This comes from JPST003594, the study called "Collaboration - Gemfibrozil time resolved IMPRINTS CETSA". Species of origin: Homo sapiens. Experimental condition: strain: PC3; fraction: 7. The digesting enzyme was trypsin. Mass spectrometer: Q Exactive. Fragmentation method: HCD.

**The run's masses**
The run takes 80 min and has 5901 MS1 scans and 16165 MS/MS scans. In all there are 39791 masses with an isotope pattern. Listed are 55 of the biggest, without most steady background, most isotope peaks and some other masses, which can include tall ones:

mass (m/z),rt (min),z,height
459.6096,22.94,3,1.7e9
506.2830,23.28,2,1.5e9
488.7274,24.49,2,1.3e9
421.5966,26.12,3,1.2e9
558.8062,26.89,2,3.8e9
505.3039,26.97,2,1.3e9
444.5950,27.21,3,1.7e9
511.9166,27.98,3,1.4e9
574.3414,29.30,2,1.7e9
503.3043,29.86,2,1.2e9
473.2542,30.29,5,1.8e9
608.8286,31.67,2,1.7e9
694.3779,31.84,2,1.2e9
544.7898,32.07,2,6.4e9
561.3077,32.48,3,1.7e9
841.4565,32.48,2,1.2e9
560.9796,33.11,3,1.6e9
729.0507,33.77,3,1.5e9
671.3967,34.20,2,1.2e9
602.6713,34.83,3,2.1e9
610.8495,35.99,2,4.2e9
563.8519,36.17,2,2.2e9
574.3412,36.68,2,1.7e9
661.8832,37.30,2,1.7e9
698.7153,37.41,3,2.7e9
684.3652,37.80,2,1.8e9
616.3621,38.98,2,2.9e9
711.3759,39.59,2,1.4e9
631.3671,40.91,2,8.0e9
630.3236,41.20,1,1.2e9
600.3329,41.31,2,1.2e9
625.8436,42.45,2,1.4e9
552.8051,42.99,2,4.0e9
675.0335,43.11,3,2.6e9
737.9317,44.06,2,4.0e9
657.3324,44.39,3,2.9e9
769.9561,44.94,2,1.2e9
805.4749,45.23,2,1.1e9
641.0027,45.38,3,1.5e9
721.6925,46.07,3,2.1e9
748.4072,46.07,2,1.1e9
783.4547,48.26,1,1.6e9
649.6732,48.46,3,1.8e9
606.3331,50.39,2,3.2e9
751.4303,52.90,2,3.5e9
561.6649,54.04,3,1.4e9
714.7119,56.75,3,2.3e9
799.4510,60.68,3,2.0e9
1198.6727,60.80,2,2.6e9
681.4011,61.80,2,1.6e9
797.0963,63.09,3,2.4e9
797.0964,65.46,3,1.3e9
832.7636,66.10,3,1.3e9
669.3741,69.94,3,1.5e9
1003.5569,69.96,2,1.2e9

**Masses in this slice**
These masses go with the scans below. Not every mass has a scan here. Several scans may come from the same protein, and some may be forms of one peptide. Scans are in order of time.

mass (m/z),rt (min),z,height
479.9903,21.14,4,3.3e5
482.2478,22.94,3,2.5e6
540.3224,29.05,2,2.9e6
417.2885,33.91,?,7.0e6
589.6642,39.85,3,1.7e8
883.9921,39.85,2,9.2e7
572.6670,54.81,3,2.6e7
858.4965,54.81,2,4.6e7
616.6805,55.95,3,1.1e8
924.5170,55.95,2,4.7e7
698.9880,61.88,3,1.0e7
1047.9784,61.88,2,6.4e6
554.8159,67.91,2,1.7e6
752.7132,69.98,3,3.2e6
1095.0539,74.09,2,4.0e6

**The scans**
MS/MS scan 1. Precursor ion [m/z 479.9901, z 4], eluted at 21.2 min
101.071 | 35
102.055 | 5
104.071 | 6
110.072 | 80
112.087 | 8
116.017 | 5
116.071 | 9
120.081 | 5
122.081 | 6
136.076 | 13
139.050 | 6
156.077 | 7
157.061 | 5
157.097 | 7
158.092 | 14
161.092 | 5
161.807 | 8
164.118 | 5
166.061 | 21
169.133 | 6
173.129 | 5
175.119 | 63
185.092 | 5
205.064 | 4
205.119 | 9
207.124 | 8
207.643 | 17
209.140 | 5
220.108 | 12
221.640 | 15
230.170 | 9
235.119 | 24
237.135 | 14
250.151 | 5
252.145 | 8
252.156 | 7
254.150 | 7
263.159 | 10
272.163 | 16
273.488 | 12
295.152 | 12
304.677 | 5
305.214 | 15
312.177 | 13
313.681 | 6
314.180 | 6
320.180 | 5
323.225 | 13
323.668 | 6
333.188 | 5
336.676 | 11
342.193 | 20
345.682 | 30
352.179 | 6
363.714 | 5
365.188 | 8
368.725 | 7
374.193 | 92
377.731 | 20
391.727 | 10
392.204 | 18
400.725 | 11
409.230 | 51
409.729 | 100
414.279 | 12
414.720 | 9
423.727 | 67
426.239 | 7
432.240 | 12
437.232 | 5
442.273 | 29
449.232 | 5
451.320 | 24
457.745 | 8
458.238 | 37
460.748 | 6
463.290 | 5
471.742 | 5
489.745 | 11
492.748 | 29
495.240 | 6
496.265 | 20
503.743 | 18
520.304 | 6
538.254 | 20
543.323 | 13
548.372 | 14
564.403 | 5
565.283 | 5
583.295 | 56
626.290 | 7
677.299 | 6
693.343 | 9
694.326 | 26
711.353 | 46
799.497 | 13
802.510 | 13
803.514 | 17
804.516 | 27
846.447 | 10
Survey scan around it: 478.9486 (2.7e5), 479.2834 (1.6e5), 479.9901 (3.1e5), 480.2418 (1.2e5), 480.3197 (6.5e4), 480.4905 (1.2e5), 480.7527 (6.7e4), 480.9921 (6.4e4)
Labelled peaks: 175.119 is y1 | 312.177 is y2 | 409.230 is y3 | 205.119 is y3++ | 496.265 is y4 | 583.295 is y5 | 711.353 is y6 | 442.273 is b1 | 221.640 is b1++ | 543.323 is b2 | 272.163 is b2++ | 345.682 is b3++ | 374.193 is b4++ | 846.447 is b5 | 423.727 is b5++ | 503.743 is b6++ | 158.092 is y1-NH3 | 295.152 is y2-NH3 | 392.204 is y3-NH3 | 565.283 is y5-H2O | 693.343 is y6-H2O | 694.326 is y6-NH3 | 263.159 is b2-H2O++ | 336.676 is b3-H2O++ | 365.188 is b4-H2O++ | 414.720 is b5-H2O++ | 538.254 is b7-H2O++ | 414.279 is a1 | 157.097 is int. GV | 185.092 is int. SP | 205.064 is int. M(+15.99)G | 207.124 is int. PH-CO | 235.119 is int. PH | 101.071 is immonium Q | 110.072 is immonium H | 112.087 is immonium R-NH3 | 305.214 is cleaved tag
First choice: (+304.21)-HTM(+15.99)GVC(+57.02)SIQSSPHR (firm)
Source protein: Diphthine methyltransferase (DPH7, Q9BTV6)

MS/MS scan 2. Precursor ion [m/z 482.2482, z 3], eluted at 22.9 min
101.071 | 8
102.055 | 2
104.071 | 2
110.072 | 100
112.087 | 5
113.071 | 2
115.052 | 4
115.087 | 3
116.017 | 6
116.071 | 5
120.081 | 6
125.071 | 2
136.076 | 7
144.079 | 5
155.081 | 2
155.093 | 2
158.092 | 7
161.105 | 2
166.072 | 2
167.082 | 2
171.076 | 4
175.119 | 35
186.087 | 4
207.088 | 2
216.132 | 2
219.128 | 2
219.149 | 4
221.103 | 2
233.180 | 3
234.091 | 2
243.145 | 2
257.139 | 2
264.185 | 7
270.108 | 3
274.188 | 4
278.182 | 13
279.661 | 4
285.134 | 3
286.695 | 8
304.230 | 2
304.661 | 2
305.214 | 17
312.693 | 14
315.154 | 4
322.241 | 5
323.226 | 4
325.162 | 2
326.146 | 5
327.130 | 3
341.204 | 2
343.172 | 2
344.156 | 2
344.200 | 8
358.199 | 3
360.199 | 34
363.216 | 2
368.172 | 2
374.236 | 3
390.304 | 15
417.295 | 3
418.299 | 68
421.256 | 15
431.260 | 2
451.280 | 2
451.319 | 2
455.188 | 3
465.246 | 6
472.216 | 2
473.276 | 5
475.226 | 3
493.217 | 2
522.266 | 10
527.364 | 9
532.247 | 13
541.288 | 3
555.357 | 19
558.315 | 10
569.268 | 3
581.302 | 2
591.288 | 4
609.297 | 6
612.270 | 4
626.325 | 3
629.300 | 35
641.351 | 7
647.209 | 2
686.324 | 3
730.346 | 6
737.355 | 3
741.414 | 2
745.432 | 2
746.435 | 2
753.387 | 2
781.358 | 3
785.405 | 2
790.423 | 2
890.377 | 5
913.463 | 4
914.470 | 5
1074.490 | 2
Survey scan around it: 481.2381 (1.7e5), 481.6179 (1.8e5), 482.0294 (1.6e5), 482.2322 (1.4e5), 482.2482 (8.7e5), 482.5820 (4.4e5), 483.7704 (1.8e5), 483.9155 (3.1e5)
Labelled peaks: 175.119 is y1 | 360.199 is y3 | 475.226 is y4 | 532.247 is y5 | 629.300 is y6 | 315.154 is y6++ | 730.346 is y7 | 890.377 is y8 | 418.299 is b1 | 555.357 is b2 | 278.182 is b2++ | 358.199 is b3++ | 158.092 is y1-NH3 | 343.172 is y3-NH3 | 612.270 is y6-NH3 | 390.304 is a1 | 527.364 is a2 | 155.081 is int. PG | 186.087 is int. GQ | 270.108 is int. PGD | 327.130 is int. PGDG | 455.188 is int. PGDGQ | 101.071 is immonium Q | 110.072 is immonium H | 112.087 is immonium R-NH3 | 305.214 is cleaved tag
First choice: (+304.21)-LHC(+57.02)TPGDGQR (firm)
Source protein: 2',5'-phosphodiesterase 12 (PDE12, Q6L8Q7)

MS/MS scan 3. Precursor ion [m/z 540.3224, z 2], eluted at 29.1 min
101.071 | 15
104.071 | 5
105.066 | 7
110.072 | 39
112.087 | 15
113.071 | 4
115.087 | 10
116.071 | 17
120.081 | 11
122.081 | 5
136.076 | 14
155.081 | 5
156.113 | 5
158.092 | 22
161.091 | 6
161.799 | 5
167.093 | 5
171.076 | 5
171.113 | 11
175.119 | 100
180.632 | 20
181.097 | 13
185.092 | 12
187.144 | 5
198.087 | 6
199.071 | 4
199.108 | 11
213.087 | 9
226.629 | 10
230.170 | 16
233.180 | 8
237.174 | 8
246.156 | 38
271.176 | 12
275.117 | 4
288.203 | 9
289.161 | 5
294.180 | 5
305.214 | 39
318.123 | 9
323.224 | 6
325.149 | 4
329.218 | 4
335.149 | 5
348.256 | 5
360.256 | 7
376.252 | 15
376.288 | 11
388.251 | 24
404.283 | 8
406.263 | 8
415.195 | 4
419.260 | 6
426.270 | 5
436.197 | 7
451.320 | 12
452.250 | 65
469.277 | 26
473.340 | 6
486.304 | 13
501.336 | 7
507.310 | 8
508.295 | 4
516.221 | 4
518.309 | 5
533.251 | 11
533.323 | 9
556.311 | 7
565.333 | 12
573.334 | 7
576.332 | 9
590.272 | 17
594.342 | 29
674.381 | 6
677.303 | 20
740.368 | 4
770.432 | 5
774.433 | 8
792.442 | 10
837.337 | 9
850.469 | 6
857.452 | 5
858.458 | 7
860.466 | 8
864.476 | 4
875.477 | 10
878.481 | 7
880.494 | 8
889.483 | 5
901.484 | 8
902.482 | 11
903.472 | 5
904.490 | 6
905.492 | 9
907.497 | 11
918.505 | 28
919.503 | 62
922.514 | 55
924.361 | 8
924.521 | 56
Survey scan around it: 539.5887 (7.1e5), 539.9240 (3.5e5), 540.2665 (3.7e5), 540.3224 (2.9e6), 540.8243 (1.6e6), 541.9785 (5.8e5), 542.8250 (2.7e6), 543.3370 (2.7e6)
Labelled peaks: 175.119 is y1 | 288.203 is y2 | 486.304 is y4 | 573.334 is y5 | 674.381 is y6 | 406.263 is b1 | 507.310 is b2 | 594.342 is b3 | 792.442 is b5 | 158.092 is y1-NH3 | 271.176 is y2-NH3 | 469.277 is y4-NH3 | 556.311 is y5-NH3 | 576.332 is b3-H2O | 774.433 is b5-H2O | 112.087 is immonium R-NH3 | 305.214 is cleaved tag
First choice: (+304.21)-TTSPTLR (good)
Source protein: Prothrombin (F2, P00735, Bos taurus), a common contaminant

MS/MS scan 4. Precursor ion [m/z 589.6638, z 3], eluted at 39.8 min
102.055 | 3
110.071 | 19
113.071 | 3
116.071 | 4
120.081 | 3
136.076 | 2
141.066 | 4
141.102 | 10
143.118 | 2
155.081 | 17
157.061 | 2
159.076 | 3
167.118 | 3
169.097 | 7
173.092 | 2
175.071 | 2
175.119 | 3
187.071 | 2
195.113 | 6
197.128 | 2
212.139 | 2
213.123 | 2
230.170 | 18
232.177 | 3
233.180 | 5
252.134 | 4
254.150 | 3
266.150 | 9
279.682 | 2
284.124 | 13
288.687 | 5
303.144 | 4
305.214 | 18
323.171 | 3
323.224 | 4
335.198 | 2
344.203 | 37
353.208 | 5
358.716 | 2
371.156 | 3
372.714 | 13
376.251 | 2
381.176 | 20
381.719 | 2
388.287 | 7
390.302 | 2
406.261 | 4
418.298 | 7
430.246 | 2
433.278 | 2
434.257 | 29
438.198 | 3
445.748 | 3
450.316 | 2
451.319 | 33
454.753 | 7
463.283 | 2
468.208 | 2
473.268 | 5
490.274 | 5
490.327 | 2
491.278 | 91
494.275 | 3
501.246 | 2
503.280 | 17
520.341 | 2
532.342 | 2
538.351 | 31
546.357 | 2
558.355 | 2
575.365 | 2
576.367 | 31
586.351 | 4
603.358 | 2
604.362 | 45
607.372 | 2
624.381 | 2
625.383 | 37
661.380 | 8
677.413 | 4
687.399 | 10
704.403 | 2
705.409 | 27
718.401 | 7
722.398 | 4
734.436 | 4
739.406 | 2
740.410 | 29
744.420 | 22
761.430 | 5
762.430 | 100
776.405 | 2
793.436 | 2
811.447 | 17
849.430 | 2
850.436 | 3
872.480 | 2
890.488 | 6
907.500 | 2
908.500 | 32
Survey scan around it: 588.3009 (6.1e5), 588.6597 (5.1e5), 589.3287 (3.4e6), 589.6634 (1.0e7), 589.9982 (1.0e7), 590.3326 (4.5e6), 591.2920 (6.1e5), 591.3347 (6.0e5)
Labelled peaks: 451.319 is y1 | 538.351 is y2 | 625.383 is y3 | 740.410 is y4 | 811.447 is y5 | 908.500 is y6 | 454.753 is y6++ | 503.280 is y7++ | 434.257 is b1 | 491.278 is b2 | 604.362 is b3 | 705.409 is b4 | 762.430 is b5 | 520.341 is y2-H2O | 607.372 is y3-H2O | 722.398 is y4-H2O | 793.436 is y5-H2O | 890.488 is y6-H2O | 445.748 is y6-H2O++ | 494.275 is y7-H2O++ | 473.268 is b2-H2O | 586.351 is b3-H2O | 687.399 is b4-H2O | 744.420 is b5-H2O | 406.261 is a1 | 463.283 is a2 | 576.367 is a3 | 677.413 is a4 | 734.436 is a5 | 141.066 is int. TG-H2O | 141.102 is int. PA-CO | 155.081 is int. GP | 157.061 is int. SS-H2O | 159.076 is int. TG | 167.118 is int. PP-CO | 169.097 is int. PA | 175.071 is int. SS | 187.071 is int. AD | 195.113 is int. PP | 252.134 is int. GPP | 266.150 is int. PPA | 284.124 is int. PAD | 323.171 is int. GPPA | 371.156 is int. PADS | 381.176 is int. PPAD | 468.208 is int. PPADS | 102.055 is immonium E | 305.214 is cleaved tag
First choice: (+304.21)-EGITGPPADSSK(+304.21) (firm)
Source protein: Calpastatin (CAST, P20810)

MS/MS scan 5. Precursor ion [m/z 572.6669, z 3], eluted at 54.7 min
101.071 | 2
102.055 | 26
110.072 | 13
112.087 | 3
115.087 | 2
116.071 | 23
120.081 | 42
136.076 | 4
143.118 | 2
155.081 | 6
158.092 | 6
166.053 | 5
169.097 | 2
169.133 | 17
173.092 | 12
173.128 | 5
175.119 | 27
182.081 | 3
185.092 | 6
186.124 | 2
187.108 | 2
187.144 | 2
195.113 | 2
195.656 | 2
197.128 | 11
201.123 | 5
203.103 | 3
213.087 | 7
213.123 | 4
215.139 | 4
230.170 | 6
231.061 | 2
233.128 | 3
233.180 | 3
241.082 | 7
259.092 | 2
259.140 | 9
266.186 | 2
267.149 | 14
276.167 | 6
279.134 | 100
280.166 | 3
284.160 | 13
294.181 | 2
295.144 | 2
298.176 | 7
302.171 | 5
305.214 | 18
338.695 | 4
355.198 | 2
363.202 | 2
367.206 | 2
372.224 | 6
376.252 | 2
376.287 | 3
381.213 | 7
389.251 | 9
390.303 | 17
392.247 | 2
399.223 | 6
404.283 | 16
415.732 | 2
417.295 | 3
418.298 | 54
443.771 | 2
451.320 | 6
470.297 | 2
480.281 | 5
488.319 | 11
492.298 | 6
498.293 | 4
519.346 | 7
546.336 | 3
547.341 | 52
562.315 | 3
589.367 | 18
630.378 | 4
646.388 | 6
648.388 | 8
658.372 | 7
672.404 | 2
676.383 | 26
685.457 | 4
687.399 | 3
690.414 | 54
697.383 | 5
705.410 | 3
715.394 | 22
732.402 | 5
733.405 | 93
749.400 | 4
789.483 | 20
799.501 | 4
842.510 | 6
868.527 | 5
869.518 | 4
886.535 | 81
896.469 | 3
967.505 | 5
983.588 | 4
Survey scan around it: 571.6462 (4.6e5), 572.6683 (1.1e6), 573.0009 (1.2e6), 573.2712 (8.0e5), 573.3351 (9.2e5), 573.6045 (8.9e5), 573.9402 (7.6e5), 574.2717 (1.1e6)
Labelled peaks: 175.119 is y1 | 276.167 is y2 | 389.251 is y3 | 488.319 is y4 | 589.367 is y5 | 690.414 is y6 | 789.483 is y7 | 886.535 is y8 | 443.771 is y8++ | 983.588 is y9 | 492.298 is y9++ | 418.298 is b1 | 547.341 is b2 | 676.383 is b3 | 733.405 is b4 | 158.092 is y1-NH3 | 259.140 is y2-NH3 | 372.224 is y3-NH3 | 186.124 is y3-H2O++ | 672.404 is y6-H2O | 868.527 is y8-H2O | 658.372 is b3-H2O | 715.394 is b4-H2O | 390.303 is a1 | 519.346 is a2 | 648.388 is a3 | 705.410 is a4 | 155.081 is int. GP | 169.133 is int. PV-CO | 173.128 is int. VT-CO | 185.092 is int. TT-H2O | 187.144 is int. LT-CO | 195.113 is int. PP | 197.128 is int. PV | 201.123 is int. VT | 203.103 is int. TT | 215.139 is int. LT | 241.082 is int. EE-H2O | 259.092 is int. EE | 280.166 is int. PVT-H2O | 284.160 is int. VTT-H2O | 294.181 is int. PPV | 298.176 is int. PVT | 302.171 is int. VTT | 399.223 is int. PVTT | 498.293 is int. PVTTV | 102.055 is immonium E | 112.087 is immonium R-NH3 | 305.214 is cleaved tag
First choice: (+304.21)-LEEGPPVTTVLTR (firm)
Source protein: Pyruvate dehydrogenase E1 component subunit alpha, somatic form, mitochondrial (PDHA1, P08559) (or a close relative)

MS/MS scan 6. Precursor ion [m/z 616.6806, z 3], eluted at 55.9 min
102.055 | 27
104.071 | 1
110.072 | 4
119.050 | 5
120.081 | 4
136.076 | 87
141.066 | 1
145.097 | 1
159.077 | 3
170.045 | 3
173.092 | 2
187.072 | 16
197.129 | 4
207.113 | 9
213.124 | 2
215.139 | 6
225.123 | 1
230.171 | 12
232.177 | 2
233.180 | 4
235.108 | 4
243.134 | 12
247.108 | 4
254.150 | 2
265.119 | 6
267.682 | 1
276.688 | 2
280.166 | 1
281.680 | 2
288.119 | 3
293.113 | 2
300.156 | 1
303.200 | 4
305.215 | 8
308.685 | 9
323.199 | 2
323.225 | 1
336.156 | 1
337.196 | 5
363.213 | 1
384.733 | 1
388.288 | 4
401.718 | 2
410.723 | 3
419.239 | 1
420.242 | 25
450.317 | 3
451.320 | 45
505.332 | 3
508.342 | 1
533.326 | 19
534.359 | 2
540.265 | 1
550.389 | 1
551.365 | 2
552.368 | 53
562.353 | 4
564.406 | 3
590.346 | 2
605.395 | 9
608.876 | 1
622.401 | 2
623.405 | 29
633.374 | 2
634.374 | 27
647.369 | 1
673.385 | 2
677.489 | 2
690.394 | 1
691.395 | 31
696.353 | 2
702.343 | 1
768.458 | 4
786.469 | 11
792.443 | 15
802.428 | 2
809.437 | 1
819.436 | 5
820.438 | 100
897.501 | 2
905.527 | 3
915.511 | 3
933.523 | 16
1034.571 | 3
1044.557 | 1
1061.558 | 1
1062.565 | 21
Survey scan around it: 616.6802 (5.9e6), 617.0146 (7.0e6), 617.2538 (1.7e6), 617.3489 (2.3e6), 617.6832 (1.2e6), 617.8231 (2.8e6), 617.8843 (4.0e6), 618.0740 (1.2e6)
Labelled peaks: 451.320 is y1 | 552.368 is y2 | 276.688 is y2++ | 623.405 is y3 | 786.469 is y4 | 915.511 is y5 | 420.242 is b1 | 533.326 is b2 | 634.374 is b3 | 691.395 is b4 | 820.438 is b5 | 933.523 is b6 | 1062.565 is b7 | 534.359 is y2-H2O | 267.682 is y2-H2O++ | 605.395 is y3-H2O | 303.200 is y3-H2O++ | 768.458 is y4-H2O | 384.733 is y4-H2O++ | 897.501 is y5-H2O | 673.385 is b4-H2O | 802.428 is b5-H2O | 1044.557 is b7-H2O | 505.332 is a2 | 792.443 is a5 | 905.527 is a6 | 1034.571 is a7 | 141.066 is int. TG-H2O | 145.097 is int. AT-CO | 159.077 is int. TG | 173.092 is int. AT | 187.072 is int. GE | 197.129 is int. LT-H2O | 207.113 is int. YA-CO | 215.139 is int. LT | 225.123 is int. EL-H2O | 235.108 is int. YA | 243.134 is int. EL | 265.119 is int. EY-CO | 288.119 is int. TGE | 293.113 is int. EY | 300.156 is int. GEL | 336.156 is int. YAT | 102.055 is immonium E | 136.076 is immonium Y | 305.215 is cleaved tag
First choice: (+304.21)-DLTGELEYATK(+304.21) (firm)
Source protein: PITH domain-containing protein 1 (PITHD1, Q9GZP4)

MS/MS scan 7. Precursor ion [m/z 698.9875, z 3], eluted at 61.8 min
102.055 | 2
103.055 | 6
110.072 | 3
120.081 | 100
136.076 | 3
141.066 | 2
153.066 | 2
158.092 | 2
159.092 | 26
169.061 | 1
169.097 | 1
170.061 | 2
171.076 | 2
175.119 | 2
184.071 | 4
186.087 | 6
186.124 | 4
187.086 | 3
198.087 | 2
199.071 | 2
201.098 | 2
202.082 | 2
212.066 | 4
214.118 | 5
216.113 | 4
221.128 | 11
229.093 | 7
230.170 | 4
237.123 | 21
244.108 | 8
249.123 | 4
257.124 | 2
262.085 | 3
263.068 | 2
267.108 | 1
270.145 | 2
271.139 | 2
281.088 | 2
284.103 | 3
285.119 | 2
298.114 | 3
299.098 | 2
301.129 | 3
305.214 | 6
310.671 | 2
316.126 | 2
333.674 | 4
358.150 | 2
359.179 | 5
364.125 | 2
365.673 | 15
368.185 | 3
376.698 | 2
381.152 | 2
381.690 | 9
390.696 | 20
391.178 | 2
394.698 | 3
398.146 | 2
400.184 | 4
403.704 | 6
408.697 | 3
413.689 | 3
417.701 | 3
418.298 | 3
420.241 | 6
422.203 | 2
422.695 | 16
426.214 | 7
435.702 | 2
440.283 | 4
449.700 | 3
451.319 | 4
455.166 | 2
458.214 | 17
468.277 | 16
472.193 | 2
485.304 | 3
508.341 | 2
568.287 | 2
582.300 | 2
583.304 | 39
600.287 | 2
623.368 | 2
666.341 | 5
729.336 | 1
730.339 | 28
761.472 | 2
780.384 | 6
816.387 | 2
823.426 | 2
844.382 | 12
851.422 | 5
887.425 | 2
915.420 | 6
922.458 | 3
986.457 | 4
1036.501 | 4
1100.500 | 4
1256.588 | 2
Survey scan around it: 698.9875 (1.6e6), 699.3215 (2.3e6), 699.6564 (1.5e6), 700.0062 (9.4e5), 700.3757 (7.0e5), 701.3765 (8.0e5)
Labelled peaks: 237.123 is y2 | 468.277 is b1 | 583.304 is b2 | 730.339 is b3 | 844.382 is b4 | 915.420 is b5 | 986.457 is b6 | 1100.500 is b7 | 1256.588 is b9 | 666.341 is b3-CH4SO | 780.384 is b4-CH4SO | 851.422 is b5-CH4SO | 922.458 is b6-CH4SO | 1036.501 is b7-CH4SO | 440.283 is a1 | 816.387 is a4 | 887.425 is a5 | 158.092 is int. NA-CO | 184.071 is int. NS-H2O | 186.087 is int. NA | 186.124 is int. NV-CO | 201.098 is int. NN-CO | 202.082 is int. NS | 214.118 is int. NV | 216.113 is int. GW-CO | 221.128 is int. TF-CO | 229.093 is int. NN | 244.108 is int. GW | 249.123 is int. TF | 257.124 is int. NAA | 262.085 is int. M(+15.99)N | 263.068 is int. DM(+15.99) | 271.139 is int. NVG | 298.114 is int. NNS-H2O | 301.129 is int. WN | 316.126 is int. NNS | 358.150 is int. GWN | 472.193 is int. GWNN | 120.081 is immonium F | 136.076 is immonium Y | 159.092 is immonium W | 305.214 is cleaved tag
First choice: (+304.21)-YDM(+15.99)NAANVGWNNSTFA (firm)
Source protein: Macrophage migration inhibitory factor (MIF, P14174)

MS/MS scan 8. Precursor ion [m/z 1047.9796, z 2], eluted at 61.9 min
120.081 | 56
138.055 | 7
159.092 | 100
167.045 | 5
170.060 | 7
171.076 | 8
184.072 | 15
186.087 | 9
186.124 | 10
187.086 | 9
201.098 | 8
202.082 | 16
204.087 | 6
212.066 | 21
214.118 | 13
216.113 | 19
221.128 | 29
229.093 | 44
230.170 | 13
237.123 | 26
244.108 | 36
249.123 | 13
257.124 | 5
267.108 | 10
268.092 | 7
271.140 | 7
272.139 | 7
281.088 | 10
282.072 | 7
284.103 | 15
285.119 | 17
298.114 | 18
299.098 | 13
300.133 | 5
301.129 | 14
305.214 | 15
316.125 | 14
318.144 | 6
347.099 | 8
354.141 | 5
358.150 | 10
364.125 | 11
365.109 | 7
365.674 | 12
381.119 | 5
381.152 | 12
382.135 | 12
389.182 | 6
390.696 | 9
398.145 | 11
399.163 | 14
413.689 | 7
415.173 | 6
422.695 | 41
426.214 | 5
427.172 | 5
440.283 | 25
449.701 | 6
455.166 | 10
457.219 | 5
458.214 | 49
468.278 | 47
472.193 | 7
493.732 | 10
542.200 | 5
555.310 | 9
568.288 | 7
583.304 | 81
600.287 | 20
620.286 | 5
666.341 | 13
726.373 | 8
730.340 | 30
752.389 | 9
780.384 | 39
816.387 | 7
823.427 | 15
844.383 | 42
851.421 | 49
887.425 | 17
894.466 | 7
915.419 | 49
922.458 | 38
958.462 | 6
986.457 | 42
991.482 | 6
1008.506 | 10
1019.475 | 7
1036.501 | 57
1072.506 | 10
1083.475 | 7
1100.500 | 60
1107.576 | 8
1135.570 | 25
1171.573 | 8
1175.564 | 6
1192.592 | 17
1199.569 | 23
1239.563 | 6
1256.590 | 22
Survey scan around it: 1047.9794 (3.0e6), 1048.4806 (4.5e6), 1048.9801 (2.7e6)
The same neutral mass as scan 7, at another charge and at about the same time. Recurring here: that scan's b2, b3, b4, b5, b6, b7, b9 and y2.
Labelled peaks: 237.123 is y2 | 468.278 is b1 | 583.304 is b2 | 730.340 is b3 | 844.383 is b4 | 915.419 is b5 | 986.457 is b6 | 1100.500 is b7 | 1199.569 is b8 | 1256.590 is b9 | 666.341 is b3-CH4SO | 780.384 is b4-CH4SO | 851.421 is b5-CH4SO | 922.458 is b6-CH4SO | 1036.501 is b7-CH4SO | 1083.475 is b7-NH3 | 1135.570 is b8-CH4SO | 1192.592 is b9-CH4SO | 1239.563 is b9-NH3 | 440.283 is a1 | 555.310 is a2 | 816.387 is a4 | 887.425 is a5 | 958.462 is a6 | 1072.506 is a7 | 1171.573 is a8 | 257.124 is int. NAA | 271.140 is int. NVG | 298.114 is int. NNS-H2O | 316.125 is int. NNS | 358.150 is int. GWN | 415.173 is int. WNN | 457.219 is int. NVGW | 472.193 is int. GWNN | 120.081 is immonium F | 159.092 is immonium W | 305.214 is cleaved tag
First choice: (+304.21)-YDM(+15.99)NAANVGWNNSTFA (firm)
Source protein: Macrophage migration inhibitory factor (MIF, P14174)

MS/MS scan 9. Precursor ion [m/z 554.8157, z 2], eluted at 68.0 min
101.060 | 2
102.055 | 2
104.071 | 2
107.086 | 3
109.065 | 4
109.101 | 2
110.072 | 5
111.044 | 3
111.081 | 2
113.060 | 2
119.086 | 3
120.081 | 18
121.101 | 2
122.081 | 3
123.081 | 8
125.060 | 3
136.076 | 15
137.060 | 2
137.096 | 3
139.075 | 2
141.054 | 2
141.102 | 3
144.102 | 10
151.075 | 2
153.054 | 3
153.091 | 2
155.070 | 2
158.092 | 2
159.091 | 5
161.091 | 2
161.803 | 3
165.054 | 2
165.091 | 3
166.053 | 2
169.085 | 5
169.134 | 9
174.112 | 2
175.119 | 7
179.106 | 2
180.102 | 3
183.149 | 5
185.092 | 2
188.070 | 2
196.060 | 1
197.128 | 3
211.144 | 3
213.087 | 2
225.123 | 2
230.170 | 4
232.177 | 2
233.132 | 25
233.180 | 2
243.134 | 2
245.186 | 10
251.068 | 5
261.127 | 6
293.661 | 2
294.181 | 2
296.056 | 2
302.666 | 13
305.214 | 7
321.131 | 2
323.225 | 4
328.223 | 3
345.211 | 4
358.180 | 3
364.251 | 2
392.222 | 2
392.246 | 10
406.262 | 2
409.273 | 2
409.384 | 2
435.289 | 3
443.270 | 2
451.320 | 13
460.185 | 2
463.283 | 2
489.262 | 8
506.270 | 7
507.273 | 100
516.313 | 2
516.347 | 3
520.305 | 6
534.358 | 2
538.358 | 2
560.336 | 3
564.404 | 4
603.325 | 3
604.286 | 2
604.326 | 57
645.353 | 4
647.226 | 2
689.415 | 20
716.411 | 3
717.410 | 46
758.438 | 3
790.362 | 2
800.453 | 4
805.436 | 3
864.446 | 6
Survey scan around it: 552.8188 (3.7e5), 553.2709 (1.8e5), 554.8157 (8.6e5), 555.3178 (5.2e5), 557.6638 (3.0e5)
Labelled peaks: 245.186 is y2 | 392.222 is y3 | 392.246 is b1 | 507.273 is b2 | 604.326 is b3 | 717.410 is b4 | 864.446 is b5 | 328.223 is y3-CH4SO | 538.358 is y5-CH4SO | 489.262 is b2-H2O | 800.453 is b5-CH4SO | 364.251 is a1 | 689.415 is a4 | 358.180 is int. PIM(+15.99) | 305.214 is cleaved tag
First choice: (+304.21)-SDPIM(+15.99)LL (good)
Source protein: Pyruvate dehydrogenase E1 component subunit alpha, somatic form, mitochondrial (PDHA1, P08559)

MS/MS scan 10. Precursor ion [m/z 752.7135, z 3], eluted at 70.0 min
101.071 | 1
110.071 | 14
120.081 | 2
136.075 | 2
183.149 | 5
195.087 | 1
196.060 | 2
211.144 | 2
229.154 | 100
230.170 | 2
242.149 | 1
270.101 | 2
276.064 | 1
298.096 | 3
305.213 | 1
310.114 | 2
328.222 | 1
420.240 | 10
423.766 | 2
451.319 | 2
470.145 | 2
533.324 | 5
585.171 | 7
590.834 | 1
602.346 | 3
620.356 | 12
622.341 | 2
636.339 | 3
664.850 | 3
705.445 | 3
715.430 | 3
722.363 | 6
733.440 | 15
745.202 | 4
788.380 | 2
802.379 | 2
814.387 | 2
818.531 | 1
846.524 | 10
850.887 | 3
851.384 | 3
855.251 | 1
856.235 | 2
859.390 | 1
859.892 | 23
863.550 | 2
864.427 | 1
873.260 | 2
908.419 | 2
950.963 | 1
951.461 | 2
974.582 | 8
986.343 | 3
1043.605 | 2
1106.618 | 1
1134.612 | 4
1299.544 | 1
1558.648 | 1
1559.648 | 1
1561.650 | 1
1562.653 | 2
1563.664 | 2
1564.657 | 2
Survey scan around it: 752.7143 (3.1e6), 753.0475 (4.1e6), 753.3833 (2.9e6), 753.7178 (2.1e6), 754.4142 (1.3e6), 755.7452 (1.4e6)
Labelled peaks: 229.154 is y2 | 328.222 is y3 | 420.240 is b1 | 533.324 is b2 | 620.356 is b3 | 733.440 is b4 | 846.524 is b5 | 974.582 is b6 | 1134.612 is b7 | 636.339 is b8++ | 664.850 is b9++ | 722.363 is b10++ | 802.379 is b11++ | 859.892 is b12++ | 908.419 is b13++ | 211.144 is y2-H2O | 602.346 is b3-H2O | 715.430 is b4-H2O | 850.887 is b12-H2O++ | 851.384 is b12-NH3++ | 705.445 is a4 | 818.531 is a5 | 1106.618 is a7 | 195.087 is int. HG | 242.149 is int. LQ | 270.101 is int. C(+57.02)H-CO | 276.064 is int. DC(+57.02) | 298.096 is int. C(+57.02)H | 310.114 is int. HGD | 470.145 is int. C(+57.02)HGD | 101.071 is immonium Q | 110.071 is immonium H | 305.213 is cleaved tag
First choice: (+304.21)-DISILQC(+57.02)HGDC(+57.02)DPLVPL (firm)
Source protein: Acyl-protein thioesterase 1 (LYPLA1, O75608)

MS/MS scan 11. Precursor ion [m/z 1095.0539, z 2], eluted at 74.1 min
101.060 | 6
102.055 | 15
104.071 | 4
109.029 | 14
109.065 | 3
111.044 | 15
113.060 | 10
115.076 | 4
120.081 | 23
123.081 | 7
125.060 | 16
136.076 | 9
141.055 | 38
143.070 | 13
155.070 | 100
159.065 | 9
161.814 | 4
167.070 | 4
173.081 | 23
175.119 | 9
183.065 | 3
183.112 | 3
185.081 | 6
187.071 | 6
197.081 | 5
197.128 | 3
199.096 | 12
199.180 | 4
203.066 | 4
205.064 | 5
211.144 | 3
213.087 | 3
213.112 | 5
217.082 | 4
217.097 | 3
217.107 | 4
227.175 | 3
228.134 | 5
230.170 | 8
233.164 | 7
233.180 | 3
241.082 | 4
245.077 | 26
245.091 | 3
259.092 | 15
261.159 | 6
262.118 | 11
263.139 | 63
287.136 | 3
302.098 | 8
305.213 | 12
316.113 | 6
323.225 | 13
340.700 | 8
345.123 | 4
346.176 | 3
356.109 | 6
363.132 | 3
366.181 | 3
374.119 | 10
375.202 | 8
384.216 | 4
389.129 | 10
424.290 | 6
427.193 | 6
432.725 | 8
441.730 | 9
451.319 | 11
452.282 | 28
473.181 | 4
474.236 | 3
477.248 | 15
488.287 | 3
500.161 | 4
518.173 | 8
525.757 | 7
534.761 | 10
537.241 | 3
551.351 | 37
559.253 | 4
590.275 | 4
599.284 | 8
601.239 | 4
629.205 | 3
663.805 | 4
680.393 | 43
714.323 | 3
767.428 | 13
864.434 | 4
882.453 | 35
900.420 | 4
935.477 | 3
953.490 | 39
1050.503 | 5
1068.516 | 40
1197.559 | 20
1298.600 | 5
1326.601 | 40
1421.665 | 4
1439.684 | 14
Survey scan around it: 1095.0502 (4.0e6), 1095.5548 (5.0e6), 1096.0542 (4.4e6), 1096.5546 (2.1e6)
Labelled peaks: 263.139 is y2 | 452.282 is b1 | 551.351 is b2 | 680.393 is b3 | 767.428 is b4 | 882.453 is b5 | 953.490 is b6 | 1068.516 is b7 | 1197.559 is b8 | 1326.601 is b9 | 1439.684 is b10 | 864.434 is b5-H2O | 935.477 is b6-H2O | 1050.503 is b7-H2O | 1421.665 is b10-H2O | 424.290 is a1 | 1298.600 is a9 | 302.098 is int. DAD | 316.113 is int. ADE | 356.109 is int. DEE-H2O | 374.119 is int. DEE | 375.202 is int. LFN | 389.129 is int. SDAD | 488.287 is int. LLFN | 102.055 is immonium E | 120.081 is immonium F | 305.213 is cleaved tag
First choice: (+304.21)-FVESDADEELLFNIPF (firm)
Source protein: PITH domain-containing protein 1 (PITHD1, Q9GZP4)

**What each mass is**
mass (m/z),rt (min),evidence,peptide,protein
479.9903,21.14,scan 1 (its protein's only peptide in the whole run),(+304.21)-HTM(+15.99)GVC(+57.02)SIQSSPHR,DPH7 (rests on one peptide)
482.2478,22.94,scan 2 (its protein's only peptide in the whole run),(+304.21)-LHC(+57.02)TPGDGQR,PDE12 (rests on one peptide)
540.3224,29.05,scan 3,(+304.21)-TTSPTLR,"F2 of Bos taurus, a contaminant"
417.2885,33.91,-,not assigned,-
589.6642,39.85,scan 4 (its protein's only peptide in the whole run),(+304.21)-EGITGPPADSSK(+304.21),CAST (rests on one peptide)
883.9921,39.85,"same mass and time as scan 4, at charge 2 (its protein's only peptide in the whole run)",(+304.21)-EGITGPPADSSK(+304.21),CAST (rests on one peptide)
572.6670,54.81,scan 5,(+304.21)-LEEGPPVTTVLTR,PDHA1 (or a close relative)
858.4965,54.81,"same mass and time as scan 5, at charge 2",(+304.21)-LEEGPPVTTVLTR,PDHA1 (or a close relative)
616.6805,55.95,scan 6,(+304.21)-DLTGELEYATK(+304.21),PITHD1
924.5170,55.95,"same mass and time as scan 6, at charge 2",(+304.21)-DLTGELEYATK(+304.21),PITHD1
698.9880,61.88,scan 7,(+304.21)-YDM(+15.99)NAANVGWNNSTFA,MIF
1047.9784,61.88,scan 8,(+304.21)-YDM(+15.99)NAANVGWNNSTFA,MIF
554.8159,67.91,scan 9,(+304.21)-SDPIM(+15.99)LL,PDHA1
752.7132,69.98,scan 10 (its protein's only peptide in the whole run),(+304.21)-DISILQC(+57.02)HGDC(+57.02)DPLVPL,LYPLA1 (rests on one peptide)
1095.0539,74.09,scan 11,(+304.21)-FVESDADEELLFNIPF,PITHD1

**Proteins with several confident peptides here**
- Scans 5 and 9: 2 peptides of Pyruvate dehydrogenase E1 component subunit alpha, somatic form, mitochondrial (PDHA1, P08559). These scans cover residues 46-58 and 314-320 of its 390 residues. 1 of the peptides could also come from a close relative.
- Scans 6 and 11: 2 peptides of PITH domain-containing protein 1 (PITHD1, Q9GZP4). These scans cover residues 67-82 and 132-142 of its 211 residues.